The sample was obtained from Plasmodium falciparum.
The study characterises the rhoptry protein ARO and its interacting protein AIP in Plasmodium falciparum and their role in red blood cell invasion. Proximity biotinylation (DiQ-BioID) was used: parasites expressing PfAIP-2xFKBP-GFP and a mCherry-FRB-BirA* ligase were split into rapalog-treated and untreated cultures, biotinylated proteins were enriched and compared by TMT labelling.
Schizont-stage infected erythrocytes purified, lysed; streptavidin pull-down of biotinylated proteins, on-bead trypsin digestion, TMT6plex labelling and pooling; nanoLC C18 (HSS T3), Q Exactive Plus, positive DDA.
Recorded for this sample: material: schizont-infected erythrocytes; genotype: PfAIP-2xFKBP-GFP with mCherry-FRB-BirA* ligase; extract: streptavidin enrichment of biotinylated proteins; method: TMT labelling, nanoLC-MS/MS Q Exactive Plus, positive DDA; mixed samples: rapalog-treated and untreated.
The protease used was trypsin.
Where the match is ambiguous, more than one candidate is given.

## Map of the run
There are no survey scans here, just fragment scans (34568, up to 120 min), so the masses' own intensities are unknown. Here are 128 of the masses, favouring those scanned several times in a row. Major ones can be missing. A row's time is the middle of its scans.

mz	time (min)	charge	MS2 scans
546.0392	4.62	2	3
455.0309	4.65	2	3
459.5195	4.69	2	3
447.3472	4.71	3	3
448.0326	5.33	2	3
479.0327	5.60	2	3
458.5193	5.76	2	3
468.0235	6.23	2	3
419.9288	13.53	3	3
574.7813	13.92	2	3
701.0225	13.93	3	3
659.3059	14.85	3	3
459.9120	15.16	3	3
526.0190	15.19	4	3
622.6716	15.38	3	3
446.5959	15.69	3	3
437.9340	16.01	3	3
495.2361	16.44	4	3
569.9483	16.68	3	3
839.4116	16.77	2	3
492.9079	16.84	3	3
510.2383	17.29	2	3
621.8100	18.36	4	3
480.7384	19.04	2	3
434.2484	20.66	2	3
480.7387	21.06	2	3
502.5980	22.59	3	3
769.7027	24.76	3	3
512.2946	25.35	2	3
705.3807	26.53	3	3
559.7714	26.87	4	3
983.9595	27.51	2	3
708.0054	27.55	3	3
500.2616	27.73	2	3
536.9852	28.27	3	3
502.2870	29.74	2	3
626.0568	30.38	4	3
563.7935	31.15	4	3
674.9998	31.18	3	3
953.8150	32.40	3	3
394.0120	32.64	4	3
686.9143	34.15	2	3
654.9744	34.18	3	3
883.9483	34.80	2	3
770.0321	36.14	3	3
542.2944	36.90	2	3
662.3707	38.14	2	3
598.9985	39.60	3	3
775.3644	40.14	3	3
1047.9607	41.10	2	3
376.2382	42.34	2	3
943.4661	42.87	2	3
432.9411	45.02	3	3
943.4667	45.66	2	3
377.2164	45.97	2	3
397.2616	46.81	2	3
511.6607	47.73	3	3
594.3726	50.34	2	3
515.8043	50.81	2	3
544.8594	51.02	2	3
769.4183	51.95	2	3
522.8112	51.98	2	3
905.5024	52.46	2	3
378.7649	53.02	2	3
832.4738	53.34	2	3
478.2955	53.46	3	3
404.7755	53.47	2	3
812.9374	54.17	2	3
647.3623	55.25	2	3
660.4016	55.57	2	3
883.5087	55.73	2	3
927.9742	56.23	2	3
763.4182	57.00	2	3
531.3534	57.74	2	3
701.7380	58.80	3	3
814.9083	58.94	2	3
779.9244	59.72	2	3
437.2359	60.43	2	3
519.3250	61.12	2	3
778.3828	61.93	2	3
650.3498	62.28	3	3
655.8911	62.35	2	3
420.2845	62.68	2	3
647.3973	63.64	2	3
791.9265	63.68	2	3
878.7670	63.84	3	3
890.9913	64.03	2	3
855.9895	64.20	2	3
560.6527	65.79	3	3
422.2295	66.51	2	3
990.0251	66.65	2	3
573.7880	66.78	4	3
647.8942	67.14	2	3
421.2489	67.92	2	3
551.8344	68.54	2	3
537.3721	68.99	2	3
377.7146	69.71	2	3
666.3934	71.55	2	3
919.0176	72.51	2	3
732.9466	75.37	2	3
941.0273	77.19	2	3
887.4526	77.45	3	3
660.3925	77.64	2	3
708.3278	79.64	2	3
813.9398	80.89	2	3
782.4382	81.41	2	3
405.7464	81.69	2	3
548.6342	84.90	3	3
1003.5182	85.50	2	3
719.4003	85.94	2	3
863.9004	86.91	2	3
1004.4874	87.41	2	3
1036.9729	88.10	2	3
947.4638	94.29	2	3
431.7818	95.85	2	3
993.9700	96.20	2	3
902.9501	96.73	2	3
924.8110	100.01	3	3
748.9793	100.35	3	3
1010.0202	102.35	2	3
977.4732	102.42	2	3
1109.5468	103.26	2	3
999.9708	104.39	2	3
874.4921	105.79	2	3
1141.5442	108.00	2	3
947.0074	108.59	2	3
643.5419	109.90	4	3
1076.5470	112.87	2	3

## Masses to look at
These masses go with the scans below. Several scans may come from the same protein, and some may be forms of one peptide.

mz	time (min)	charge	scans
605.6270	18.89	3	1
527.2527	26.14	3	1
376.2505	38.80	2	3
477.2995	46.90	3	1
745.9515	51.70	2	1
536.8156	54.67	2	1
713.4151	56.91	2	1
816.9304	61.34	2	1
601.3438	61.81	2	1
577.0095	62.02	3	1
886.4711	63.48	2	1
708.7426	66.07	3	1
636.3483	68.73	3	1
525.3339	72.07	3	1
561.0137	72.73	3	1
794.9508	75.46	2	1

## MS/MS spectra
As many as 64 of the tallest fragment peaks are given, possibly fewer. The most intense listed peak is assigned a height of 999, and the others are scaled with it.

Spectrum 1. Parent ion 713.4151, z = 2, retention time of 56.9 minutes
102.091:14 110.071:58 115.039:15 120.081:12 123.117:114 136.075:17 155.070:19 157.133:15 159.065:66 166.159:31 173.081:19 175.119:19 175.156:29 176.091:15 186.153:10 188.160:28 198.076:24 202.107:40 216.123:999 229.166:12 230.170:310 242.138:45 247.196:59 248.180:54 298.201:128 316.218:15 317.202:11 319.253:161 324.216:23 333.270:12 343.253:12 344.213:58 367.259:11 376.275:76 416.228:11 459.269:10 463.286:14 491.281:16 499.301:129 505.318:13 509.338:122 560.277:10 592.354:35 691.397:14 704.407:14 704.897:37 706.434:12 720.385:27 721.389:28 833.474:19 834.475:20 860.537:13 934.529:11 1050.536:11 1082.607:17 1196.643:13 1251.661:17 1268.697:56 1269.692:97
Leading candidate: (tmt)-NFTQISEK(tmt) via the M+1 peak (high)
Source protein: Proteasome subunit alpha type-6, putative (PF3D7_0807500, Q8IAR3)
Fragment annotation: 120.081 is imm(F), 230.170 is intact tag, 316.218 is a1, 344.213 is b1, 376.275 is y1, 463.286 is a2, 491.281 is b2, 505.318 is y2, 592.354 is y3, 720.385 is b4, 721.389 is b4 isotope, 833.474 is b5, 834.475 is b5 isotope

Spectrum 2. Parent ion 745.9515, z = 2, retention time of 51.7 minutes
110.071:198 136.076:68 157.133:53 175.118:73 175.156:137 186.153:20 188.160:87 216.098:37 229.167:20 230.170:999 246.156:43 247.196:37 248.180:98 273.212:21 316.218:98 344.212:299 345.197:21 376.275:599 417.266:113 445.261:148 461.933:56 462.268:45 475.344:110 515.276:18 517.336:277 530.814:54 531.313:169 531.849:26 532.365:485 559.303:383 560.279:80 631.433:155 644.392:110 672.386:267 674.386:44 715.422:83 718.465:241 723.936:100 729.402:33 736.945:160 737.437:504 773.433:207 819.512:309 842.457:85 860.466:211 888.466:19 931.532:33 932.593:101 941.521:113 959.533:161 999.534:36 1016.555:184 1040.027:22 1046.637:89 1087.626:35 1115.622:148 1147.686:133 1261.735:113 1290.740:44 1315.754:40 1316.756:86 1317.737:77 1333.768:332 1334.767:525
Leading candidate: (tmt)-NTNITSVGVK(tmt) (very high)
Source protein: Proteasome subunit alpha type-6, putative (PF3D7_0807500, Q8IAR3)
Fragment annotation: 216.098 is internal TN, 230.170 is intact tag, 316.218 is a1, 344.212 is b1, 376.275 is y1, 417.266 is a2, 445.261 is b2, 475.344 is y2, 531.313 is a3, 532.365 is y3, 559.303 is b3, 631.433 is y4, 644.392 is a4, 672.386 is b4, 718.465 is y5, 736.945 is parent-H2O^2+, 737.437 is parent-NH3^2+, 773.433 is b5, 819.512 is y6, 842.457 is b6-H2O, 860.466 is b6, 932.593 is y7, 941.521 is b7-H2O, 959.533 is b7, 999.534 is b8-NH3, 1016.555 is b8, 1046.637 is y8, 1087.626 is a9, 1115.622 is b9, 1147.686 is y9

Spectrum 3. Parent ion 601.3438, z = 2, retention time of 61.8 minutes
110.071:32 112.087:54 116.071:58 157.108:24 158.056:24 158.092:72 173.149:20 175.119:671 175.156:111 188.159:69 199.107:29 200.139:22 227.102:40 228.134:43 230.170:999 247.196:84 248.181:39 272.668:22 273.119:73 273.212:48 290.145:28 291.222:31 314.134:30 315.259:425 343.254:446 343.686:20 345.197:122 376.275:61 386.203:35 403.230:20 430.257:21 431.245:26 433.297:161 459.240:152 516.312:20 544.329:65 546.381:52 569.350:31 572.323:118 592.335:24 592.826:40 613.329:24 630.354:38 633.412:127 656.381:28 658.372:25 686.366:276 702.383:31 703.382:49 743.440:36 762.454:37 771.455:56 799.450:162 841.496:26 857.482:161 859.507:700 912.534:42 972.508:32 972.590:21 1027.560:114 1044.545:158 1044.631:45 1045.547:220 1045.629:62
Leading candidate: (tmt)-DNINLLDR (very high)
Source protein: NE-rich protein (PF3D7_0723800, Q8IBL5)
Fragment annotation: 112.087 is imm(R-NH3), 157.108 is y1-H2O, 158.092 is y1-NH3, 175.119 is y1, 230.170 is intact tag, 273.119 is y2-NH3, 290.145 is y2, 345.197 is b1, 386.203 is y3-NH3, 403.230 is y3, 431.245 is a2, 459.240 is b2, 516.312 is y4, 544.329 is a3, 572.323 is b3, 592.335 is parent-H2O^2+, 592.826 is parent-NH3^2+, 613.329 is y5-NH3, 630.354 is y5, 658.372 is a4, 686.366 is b4, 743.440 is y6, 771.455 is a5, 799.450 is b5, 857.482 is y7, 912.534 is b6, 1027.560 is b7

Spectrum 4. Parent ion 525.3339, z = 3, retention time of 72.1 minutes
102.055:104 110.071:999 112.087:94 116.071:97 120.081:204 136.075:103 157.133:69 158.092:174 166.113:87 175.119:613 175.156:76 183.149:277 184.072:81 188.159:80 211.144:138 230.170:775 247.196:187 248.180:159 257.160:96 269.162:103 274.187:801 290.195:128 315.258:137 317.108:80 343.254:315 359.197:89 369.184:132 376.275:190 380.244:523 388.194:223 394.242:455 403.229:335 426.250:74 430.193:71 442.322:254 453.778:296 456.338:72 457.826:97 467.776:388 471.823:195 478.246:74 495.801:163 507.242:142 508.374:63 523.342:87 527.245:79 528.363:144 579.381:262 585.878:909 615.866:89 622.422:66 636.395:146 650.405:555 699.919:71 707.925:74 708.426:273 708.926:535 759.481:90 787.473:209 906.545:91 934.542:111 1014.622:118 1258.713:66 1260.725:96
Leading candidate: (tmt)-IIK(tmt)EIDEVR via the M+1 peak (very high)
Source protein: Oxidation resistance protein 1 (PF3D7_0919800, Q8I2V5)
Fragment annotation: 102.055 is imm(E), 112.087 is imm(R-NH3), 158.092 is y1-NH3, 175.119 is y1, 230.170 is intact tag, 257.160 is y2-NH3, 274.187 is y2, 315.258 is a1, 343.254 is b1, 403.229 is y3, 456.338 is b2, 471.823 is b4^2+, 528.363 is b5^2+, 585.878 is b6^2+, 615.866 is y8^2+, 650.405 is b7^2+

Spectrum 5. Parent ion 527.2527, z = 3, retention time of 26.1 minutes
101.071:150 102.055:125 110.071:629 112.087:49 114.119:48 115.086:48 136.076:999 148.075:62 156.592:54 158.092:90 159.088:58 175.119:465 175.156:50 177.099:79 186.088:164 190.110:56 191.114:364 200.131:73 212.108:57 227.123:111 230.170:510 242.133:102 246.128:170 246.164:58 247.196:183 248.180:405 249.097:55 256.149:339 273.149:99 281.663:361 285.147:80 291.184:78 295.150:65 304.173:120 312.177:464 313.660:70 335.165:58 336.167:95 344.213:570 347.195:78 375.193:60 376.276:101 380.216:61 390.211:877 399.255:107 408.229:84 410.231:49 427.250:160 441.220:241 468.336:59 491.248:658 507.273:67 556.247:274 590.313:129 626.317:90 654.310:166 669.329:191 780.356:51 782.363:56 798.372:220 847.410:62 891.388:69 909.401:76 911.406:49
Leading candidate: (tmt)-NM(ox)YQELDEHR (very high)
Source protein: PH domain-containing protein (PF3D7_1141300, Q8IHV2)
Fragment annotation: 101.071 is imm(Q), 102.055 is imm(E), 110.071 is imm(H), 112.087 is imm(R-NH3), 136.076 is imm(Y), 156.592 is y2^2+, 158.092 is y1-NH3, 175.119 is y1, 212.108 is y3-H2O^2+, 230.170 is intact tag, 295.150 is y2-NH3, 312.177 is y2, 335.165 is y5^2+, 344.213 is b1, 427.250 is b2-CH4SO, 441.220 is y3, 491.248 is b2, 556.247 is y4, 590.313 is b3-CH4SO, 626.317 is a3, 654.310 is b3, 669.329 is y5, 780.356 is y6-H2O, 782.363 is b4, 798.372 is y6, 847.410 is b5-CH4SO, 909.401 is y7-NH3, 911.406 is b5

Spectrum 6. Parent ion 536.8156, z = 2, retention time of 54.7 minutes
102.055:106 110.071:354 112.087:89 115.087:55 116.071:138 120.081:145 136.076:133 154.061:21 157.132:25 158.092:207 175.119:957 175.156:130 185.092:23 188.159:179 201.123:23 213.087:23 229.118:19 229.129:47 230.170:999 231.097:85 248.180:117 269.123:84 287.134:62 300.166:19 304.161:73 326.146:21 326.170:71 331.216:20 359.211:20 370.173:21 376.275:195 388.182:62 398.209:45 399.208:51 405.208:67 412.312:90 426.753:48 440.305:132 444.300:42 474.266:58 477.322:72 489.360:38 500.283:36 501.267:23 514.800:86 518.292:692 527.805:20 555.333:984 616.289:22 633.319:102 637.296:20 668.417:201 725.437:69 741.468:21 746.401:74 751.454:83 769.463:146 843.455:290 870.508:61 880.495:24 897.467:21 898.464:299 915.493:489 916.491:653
Leading candidate: (tmt)-PLDITER (very high)
Source protein: NE-rich protein (PF3D7_0723800, Q8IBL5)
Fragment annotation: 102.055 is imm(E), 112.087 is imm(R-NH3), 158.092 is y1-NH3, 175.119 is y1, 201.123 is internal LD-CO, 213.087 is internal TE-H2O, 229.118 is internal LD, 230.170 is intact tag, 231.097 is internal TE, 287.134 is y2-NH3, 304.161 is y2, 388.182 is y3-NH3, 405.208 is y3, 412.312 is a2, 440.305 is b2, 500.283 is y4-H2O, 501.267 is y4-NH3, 518.292 is y4, 527.805 is parent-H2O^2+, 555.333 is b3, 616.289 is y5-NH3, 633.319 is y5, 668.417 is b4, 741.468 is a5, 746.401 is y6, 751.454 is b5-H2O, 769.463 is b5, 880.495 is b6-H2O

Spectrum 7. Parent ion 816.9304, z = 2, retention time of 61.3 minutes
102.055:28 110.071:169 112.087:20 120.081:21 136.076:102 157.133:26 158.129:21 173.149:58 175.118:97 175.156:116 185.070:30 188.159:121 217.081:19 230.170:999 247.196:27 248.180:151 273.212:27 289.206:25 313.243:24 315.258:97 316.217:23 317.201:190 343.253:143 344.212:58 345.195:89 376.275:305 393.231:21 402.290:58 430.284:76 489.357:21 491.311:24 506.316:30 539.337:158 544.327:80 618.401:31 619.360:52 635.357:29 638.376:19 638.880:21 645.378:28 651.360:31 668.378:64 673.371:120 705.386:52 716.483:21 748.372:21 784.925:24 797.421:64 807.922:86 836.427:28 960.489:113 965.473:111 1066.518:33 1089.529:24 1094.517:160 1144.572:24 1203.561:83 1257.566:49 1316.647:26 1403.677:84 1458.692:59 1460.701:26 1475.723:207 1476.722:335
Leading candidate: (tmt)-SLNEYEEYK(tmt) (very high)
Source protein: Uncharacterized protein (PF3D7_0420600, A0A146LZZ4)
Fragment annotation: 102.055 is imm(E), 136.076 is imm(Y), 230.170 is intact tag, 289.206 is a1, 317.201 is b1, 376.275 is y1, 402.290 is a2, 430.284 is b2, 539.337 is y2, 544.327 is b3, 645.378 is a4, 651.360 is y3-NH3, 668.378 is y3, 673.371 is b4, 797.421 is y4, 807.922 is parent-H2O^2+, 836.427 is b5, 960.489 is y5, 965.473 is b6, 1066.518 is a7, 1089.529 is y6, 1094.517 is b7, 1203.561 is y7, 1257.566 is b8, 1316.647 is y8

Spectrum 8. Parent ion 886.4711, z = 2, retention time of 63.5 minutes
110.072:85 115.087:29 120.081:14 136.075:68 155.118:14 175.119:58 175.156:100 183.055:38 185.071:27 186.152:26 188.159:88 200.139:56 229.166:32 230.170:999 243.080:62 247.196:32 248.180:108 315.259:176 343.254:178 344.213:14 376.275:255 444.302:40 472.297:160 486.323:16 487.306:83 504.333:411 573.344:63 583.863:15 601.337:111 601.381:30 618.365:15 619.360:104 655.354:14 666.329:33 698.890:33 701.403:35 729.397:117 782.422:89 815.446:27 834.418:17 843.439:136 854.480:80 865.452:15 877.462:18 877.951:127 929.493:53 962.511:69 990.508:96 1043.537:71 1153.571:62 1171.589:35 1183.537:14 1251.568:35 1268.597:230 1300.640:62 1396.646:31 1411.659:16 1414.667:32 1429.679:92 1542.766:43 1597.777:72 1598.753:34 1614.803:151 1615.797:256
Leading candidate: (tmt)-IEEQNFYDQK(tmt) (very high)
Source protein: Tetratricopeptide repeat protein, putative (PF3D7_0921600, Q8I2T7)
Fragment annotation: 120.081 is imm(F), 136.075 is imm(Y), 230.170 is intact tag, 315.259 is a1, 343.254 is b1, 376.275 is y1, 444.302 is a2, 472.297 is b2, 486.323 is y2-H2O, 487.306 is y2-NH3, 504.333 is y2, 573.344 is a3, 601.337 is b3, 619.360 is y3, 701.403 is a4, 729.397 is b4, 782.422 is y4, 815.446 is a5, 843.439 is b5, 877.462 is parent-H2O^2+, 877.951 is parent-NH3^2+, 929.493 is y5, 962.511 is a6, 990.508 is b6, 1043.537 is y6, 1153.571 is b7, 1171.589 is y7, 1251.568 is b8-NH3, 1268.597 is b8, 1300.640 is y8, 1396.646 is b9, 1411.659 is y9-H2O, 1429.679 is y9

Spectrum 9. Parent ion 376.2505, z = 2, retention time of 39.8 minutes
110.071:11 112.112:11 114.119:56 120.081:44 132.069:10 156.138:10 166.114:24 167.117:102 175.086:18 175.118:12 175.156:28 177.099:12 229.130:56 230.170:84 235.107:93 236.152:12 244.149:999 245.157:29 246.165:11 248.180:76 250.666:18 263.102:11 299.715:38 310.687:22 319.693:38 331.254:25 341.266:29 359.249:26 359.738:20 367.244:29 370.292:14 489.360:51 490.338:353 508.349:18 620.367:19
Leading candidate: unassigned

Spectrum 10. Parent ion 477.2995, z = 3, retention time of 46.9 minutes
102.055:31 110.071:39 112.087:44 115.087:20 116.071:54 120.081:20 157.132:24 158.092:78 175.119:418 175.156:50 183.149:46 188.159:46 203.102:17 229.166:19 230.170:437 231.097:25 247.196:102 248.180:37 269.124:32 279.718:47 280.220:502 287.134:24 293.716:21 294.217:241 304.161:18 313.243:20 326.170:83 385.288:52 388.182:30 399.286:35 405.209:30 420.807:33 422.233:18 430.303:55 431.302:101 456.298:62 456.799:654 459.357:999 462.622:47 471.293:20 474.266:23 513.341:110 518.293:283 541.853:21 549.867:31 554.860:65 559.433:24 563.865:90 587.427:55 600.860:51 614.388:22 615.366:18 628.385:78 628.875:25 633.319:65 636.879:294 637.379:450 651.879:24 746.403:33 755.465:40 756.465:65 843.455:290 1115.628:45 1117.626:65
Against scan 6, this peptide measures about 357.26 Da heavier. Shared peaks include scan 6's y1, y2, y3, y4, y5 and y6.
Leading candidate: (tmt)-K(tmt)PLDITER (very high)
Source protein: NE-rich protein (PF3D7_0723800, Q8IBL5)
Fragment annotation: 102.055 is imm(E), 112.087 is imm(R-NH3), 158.092 is y1-NH3, 175.119 is y1, 230.170 is intact tag, 287.134 is y2-NH3, 294.217 is b1^2+, 304.161 is y2, 326.170 is internal PLD, 388.182 is y3-NH3, 399.286 is b3^2+, 405.209 is y3, 422.233 is y7^2+, 456.799 is b4^2+, 471.293 is parent-H2O^3+, 513.341 is b5^2+, 518.293 is y4, 554.860 is b6-H2O^2+, 559.433 is a1, 563.865 is b6^2+, 587.427 is b1, 628.385 is b7^2+, 633.319 is y5, 746.403 is y6, 843.455 is y7

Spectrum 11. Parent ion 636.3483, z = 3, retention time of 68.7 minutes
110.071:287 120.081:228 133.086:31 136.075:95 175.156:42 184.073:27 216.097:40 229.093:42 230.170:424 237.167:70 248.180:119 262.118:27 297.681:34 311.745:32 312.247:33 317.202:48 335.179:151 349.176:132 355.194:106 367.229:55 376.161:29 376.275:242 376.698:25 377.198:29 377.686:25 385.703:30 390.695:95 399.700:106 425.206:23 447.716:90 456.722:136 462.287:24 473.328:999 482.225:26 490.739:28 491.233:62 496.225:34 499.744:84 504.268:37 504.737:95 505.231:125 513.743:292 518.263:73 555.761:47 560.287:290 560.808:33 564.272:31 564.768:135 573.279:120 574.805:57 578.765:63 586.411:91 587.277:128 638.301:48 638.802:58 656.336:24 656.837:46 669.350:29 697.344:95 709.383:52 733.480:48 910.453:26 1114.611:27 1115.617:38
Leading candidate: (tmt)-TNDHTNNFFIPK(tmt) via the M+1 peak (very high)
Source protein: PH domain-containing protein (PF3D7_1141300, Q8IHV2)
Fragment annotation: 110.071 is imm(H), 120.081 is imm(F), 216.097 is internal TN, 229.093 is internal NN, 230.170 is intact tag, 237.167 is y2^2+, 262.118 is internal NF, 349.176 is b4^2+, 376.161 is internal NNF, 376.275 is y1, 390.695 is b5-H2O^2+, 399.700 is b5^2+, 447.716 is b6-H2O^2+, 456.722 is b6^2+, 473.328 is y2, 504.737 is b7-H2O^2+, 505.231 is b7-NH3^2+, 513.743 is b7^2+, 560.287 is b3, 578.765 is b8-NH3^2+, 586.411 is y3, 587.277 is b8^2+, 669.350 is a4, 697.344 is b4, 733.480 is y4

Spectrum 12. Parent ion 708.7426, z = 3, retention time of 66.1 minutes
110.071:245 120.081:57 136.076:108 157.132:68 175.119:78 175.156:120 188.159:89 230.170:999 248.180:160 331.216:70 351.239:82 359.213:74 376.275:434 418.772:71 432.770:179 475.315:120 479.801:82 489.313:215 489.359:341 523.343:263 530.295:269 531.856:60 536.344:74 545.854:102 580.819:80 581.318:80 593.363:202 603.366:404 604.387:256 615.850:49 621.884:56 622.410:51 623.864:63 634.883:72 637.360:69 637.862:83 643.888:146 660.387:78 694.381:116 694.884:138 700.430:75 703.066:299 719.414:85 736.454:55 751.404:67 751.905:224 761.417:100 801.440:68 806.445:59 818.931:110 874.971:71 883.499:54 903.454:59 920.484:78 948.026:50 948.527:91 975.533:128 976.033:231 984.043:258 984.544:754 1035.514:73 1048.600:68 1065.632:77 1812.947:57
Leading candidate: (tmt)-ENNK(tmt)DTLNNVFK(tmt) via the M+1 peak (very high)
Source protein: PH domain-containing protein (PF3D7_1141300, Q8IHV2)
Fragment annotation: 120.081 is imm(F), 230.170 is intact tag, 331.216 is a1, 359.213 is b1, 376.275 is y1, 523.343 is y2, 530.295 is b5^2+, 580.819 is b6^2+, 581.318 is b6^2+ isotope, 622.410 is y3, 637.360 is b7^2+, 637.862 is b7^2+ isotope, 694.381 is b8^2+, 694.884 is b8^2+ isotope, 736.454 is y4, 751.404 is b9^2+, 751.905 is b9^2+ isotope

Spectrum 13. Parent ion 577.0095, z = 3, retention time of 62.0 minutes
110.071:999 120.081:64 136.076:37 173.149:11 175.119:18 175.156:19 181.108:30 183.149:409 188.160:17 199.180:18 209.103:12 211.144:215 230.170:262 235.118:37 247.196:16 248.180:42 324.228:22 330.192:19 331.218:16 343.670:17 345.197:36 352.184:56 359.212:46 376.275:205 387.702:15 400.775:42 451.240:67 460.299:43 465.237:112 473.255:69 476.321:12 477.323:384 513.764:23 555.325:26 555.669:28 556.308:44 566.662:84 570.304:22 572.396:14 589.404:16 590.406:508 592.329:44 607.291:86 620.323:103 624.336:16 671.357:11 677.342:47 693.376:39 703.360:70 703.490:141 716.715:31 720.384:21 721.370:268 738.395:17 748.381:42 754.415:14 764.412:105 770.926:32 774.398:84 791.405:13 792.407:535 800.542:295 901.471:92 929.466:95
Leading candidate: (tmt)-ENFTAHPIITK(tmt) (very high)
Source protein: 2-oxoglutarate dehydrogenase E1 component (PF3D7_0820700, Q8I6S5)
Fragment annotation: 110.071 is imm(H), 120.081 is imm(F), 181.108 is internal AH-CO, 183.149 is internal PI-CO, 209.103 is internal AH, 211.144 is internal PI, 230.170 is intact tag, 235.118 is internal HP, 324.228 is internal PII, 331.218 is a1, 359.212 is b1, 376.275 is y1, 400.775 is y5^2+, 460.299 is y2-NH3, 465.237 is b6^2+, 473.255 is b2, 477.323 is y2, 513.764 is b7^2+, 570.304 is b8^2+, 572.396 is y3-H2O, 590.406 is y3, 592.329 is a3, 620.323 is b3, 693.376 is a4, 703.360 is b4-H2O, 703.490 is y4, 721.370 is b4, 764.412 is a5, 774.398 is b5-H2O, 792.407 is b5, 800.542 is y5, 901.471 is a6, 929.466 is b6

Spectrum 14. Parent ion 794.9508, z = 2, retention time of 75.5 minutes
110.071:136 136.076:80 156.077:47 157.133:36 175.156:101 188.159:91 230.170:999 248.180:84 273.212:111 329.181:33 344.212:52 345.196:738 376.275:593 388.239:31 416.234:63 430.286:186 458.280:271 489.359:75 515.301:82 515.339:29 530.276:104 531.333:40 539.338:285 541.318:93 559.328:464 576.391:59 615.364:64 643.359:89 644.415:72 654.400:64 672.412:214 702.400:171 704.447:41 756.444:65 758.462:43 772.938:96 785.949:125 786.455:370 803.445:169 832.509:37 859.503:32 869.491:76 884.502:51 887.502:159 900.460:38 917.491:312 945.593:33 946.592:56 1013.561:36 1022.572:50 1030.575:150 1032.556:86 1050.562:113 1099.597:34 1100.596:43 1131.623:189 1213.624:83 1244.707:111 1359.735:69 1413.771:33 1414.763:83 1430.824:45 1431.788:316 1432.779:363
Leading candidate: (tmt)-DITINTYYK(tmt) (very high)
Source protein: NE-rich protein (PF3D7_0723800, Q8IBL5)
Fragment annotation: 136.076 is imm(Y), 230.170 is intact tag, 329.181 is internal TIN, 345.196 is b1, 376.275 is y1, 430.286 is a2, 458.280 is b2, 531.333 is a3, 539.338 is y2, 541.318 is b3-H2O, 559.328 is b3, 644.415 is a4, 654.400 is b4-H2O, 672.412 is b4, 702.400 is y3, 758.462 is a5, 785.949 is parent-H2O^2+, 786.455 is b5, 803.445 is y4, 859.503 is a6, 869.491 is b6-H2O, 887.502 is b6, 900.460 is y5-NH3, 917.491 is y5, 1022.572 is a7, 1030.575 is y6, 1032.556 is b7-H2O, 1050.562 is b7, 1131.623 is y7, 1213.624 is b8, 1244.707 is y8

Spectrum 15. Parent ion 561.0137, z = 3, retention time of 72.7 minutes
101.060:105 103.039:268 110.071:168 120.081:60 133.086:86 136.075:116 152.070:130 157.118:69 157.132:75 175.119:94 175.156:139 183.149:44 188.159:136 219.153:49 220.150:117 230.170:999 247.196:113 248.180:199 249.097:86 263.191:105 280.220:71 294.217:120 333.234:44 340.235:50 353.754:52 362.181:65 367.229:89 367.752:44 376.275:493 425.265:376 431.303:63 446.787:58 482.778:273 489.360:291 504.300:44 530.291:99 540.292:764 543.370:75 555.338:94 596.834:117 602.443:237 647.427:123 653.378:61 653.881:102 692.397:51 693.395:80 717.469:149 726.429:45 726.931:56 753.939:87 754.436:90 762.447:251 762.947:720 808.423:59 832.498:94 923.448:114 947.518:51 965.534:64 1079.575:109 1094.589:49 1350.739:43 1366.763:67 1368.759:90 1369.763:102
Leading candidate: (tmt)-K(tmt)FDDDILK(tmt) (very high)
Source protein: PH domain-containing protein (PF3D7_1141300, Q8IHV2)
Fragment annotation: 120.081 is imm(F), 230.170 is intact tag, 294.217 is b1^2+, 367.752 is b2^2+, 376.275 is y1, 425.265 is b3^2+, 482.778 is b4^2+, 489.360 is y2, 540.292 is b5^2+, 555.338 is parent-NH3^3+, 596.834 is b6^2+, 602.443 is y3, 653.378 is b7^2+, 717.469 is y4, 832.498 is y5, 947.518 is y6, 1079.575 is b5, 1094.589 is y7

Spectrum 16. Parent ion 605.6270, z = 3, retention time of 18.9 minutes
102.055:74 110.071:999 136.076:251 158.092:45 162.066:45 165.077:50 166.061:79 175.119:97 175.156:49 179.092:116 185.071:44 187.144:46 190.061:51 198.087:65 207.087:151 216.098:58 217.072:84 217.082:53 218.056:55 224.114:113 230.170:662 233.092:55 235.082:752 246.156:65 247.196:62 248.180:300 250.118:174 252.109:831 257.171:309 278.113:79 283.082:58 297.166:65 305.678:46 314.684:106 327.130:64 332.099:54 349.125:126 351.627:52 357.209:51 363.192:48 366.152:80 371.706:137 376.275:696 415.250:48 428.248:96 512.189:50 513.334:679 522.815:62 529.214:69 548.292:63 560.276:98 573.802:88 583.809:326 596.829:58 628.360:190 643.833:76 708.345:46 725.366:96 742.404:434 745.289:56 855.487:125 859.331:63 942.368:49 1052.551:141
Leading candidate: NHNYSENTLNDHK(tmt) (very high)
Source protein: Oxidation resistance protein 1 (PF3D7_0919800, Q8I2V5)
Fragment annotation: 102.055 is imm(E), 110.071 is imm(H), 136.076 is imm(Y), 198.087 is internal NT-H2O, 216.098 is internal NT, 217.082 is internal SE, 224.114 is a2, 230.170 is intact tag, 235.082 is b2-NH3, 250.118 is internal NY-CO, 252.109 is b2, 257.171 is y2^2+, 278.113 is internal NY, 305.678 is y3-H2O^2+, 314.684 is y3^2+, 349.125 is b3-NH3, 363.192 is y4-NH3^2+, 366.152 is b3, 371.706 is y4^2+, 376.275 is y1, 428.248 is y5^2+, 512.189 is b4-NH3, 513.334 is y2, 529.214 is b4, 628.360 is y3, 643.833 is y9^2+, 725.366 is y10^2+, 742.404 is y4, 745.289 is b6, 855.487 is y5, 859.331 is b7, 942.368 is b8-H2O

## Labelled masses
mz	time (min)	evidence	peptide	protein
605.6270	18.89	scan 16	NHNYSENTLNDHK(tmt)	Oxidation resistance protein 1 (Q8I2V5)
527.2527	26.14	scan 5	(tmt)-NM(ox)YQELDEHR	PH domain-containing protein (Q8IHV2)
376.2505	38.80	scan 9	not assigned	-
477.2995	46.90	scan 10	(tmt)-K(tmt)PLDITER	NE-rich protein (Q8IBL5)
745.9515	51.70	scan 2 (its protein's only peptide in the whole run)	(tmt)-NTNITSVGVK(tmt)	Proteasome subunit alpha type-6, putative (Q8IAR3) (rests on one peptide)
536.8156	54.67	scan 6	(tmt)-PLDITER	NE-rich protein (Q8IBL5)
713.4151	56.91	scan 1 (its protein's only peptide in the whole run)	(tmt)-NFTQISEK(tmt) via the M+1 peak	Proteasome subunit alpha type-6, putative (Q8IAR3) (rests on one peptide)
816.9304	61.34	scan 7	(tmt)-SLNEYEEYK(tmt)	Uncharacterized protein (A0A146LZZ4)
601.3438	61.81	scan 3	(tmt)-DNINLLDR	NE-rich protein (Q8IBL5)
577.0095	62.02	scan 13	(tmt)-ENFTAHPIITK(tmt)	2-oxoglutarate dehydrogenase E1 component (Q8I6S5)
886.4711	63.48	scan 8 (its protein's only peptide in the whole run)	(tmt)-IEEQNFYDQK(tmt)	Tetratricopeptide repeat protein, putative (Q8I2T7) (rests on one peptide)
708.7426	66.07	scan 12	(tmt)-ENNK(tmt)DTLNNVFK(tmt) via the M+1 peak	PH domain-containing protein (Q8IHV2)
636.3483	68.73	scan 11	(tmt)-TNDHTNNFFIPK(tmt) via the M+1 peak	PH domain-containing protein (Q8IHV2)
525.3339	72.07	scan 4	(tmt)-IIK(tmt)EIDEVR via the M+1 peak	Oxidation resistance protein 1 (Q8I2V5)
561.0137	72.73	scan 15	(tmt)-K(tmt)FDDDILK(tmt)	PH domain-containing protein (Q8IHV2)
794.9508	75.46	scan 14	(tmt)-DITINTYYK(tmt)	NE-rich protein (Q8IBL5)

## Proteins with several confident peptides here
- Scans 1 and 2: 2 peptides of Proteasome subunit alpha type-6, putative (PF3D7_0807500, Q8IAR3). These scans cover residues 34-43 and 240-247 of its 260 residues.
- Scans 3, 6, 10 and 14: 4 peptides of NE-rich protein (PF3D7_0723800, Q8IBL5). These scans cover residues 629-636, 1852-1860 and 2118-2125 of its 2190 residues.
- Scans 4 and 16: 2 peptides of Oxidation resistance protein 1 (PF3D7_0919800, Q8I2V5). These scans cover residues 651-659 and 923-935 of its 1078 residues.
- Scans 5, 11, 12 and 15: 4 peptides of PH domain-containing protein (PF3D7_1141300, Q8IHV2). These scans cover residues 199-210, 529-538, 663-674 and 757-764 of its 1012 residues.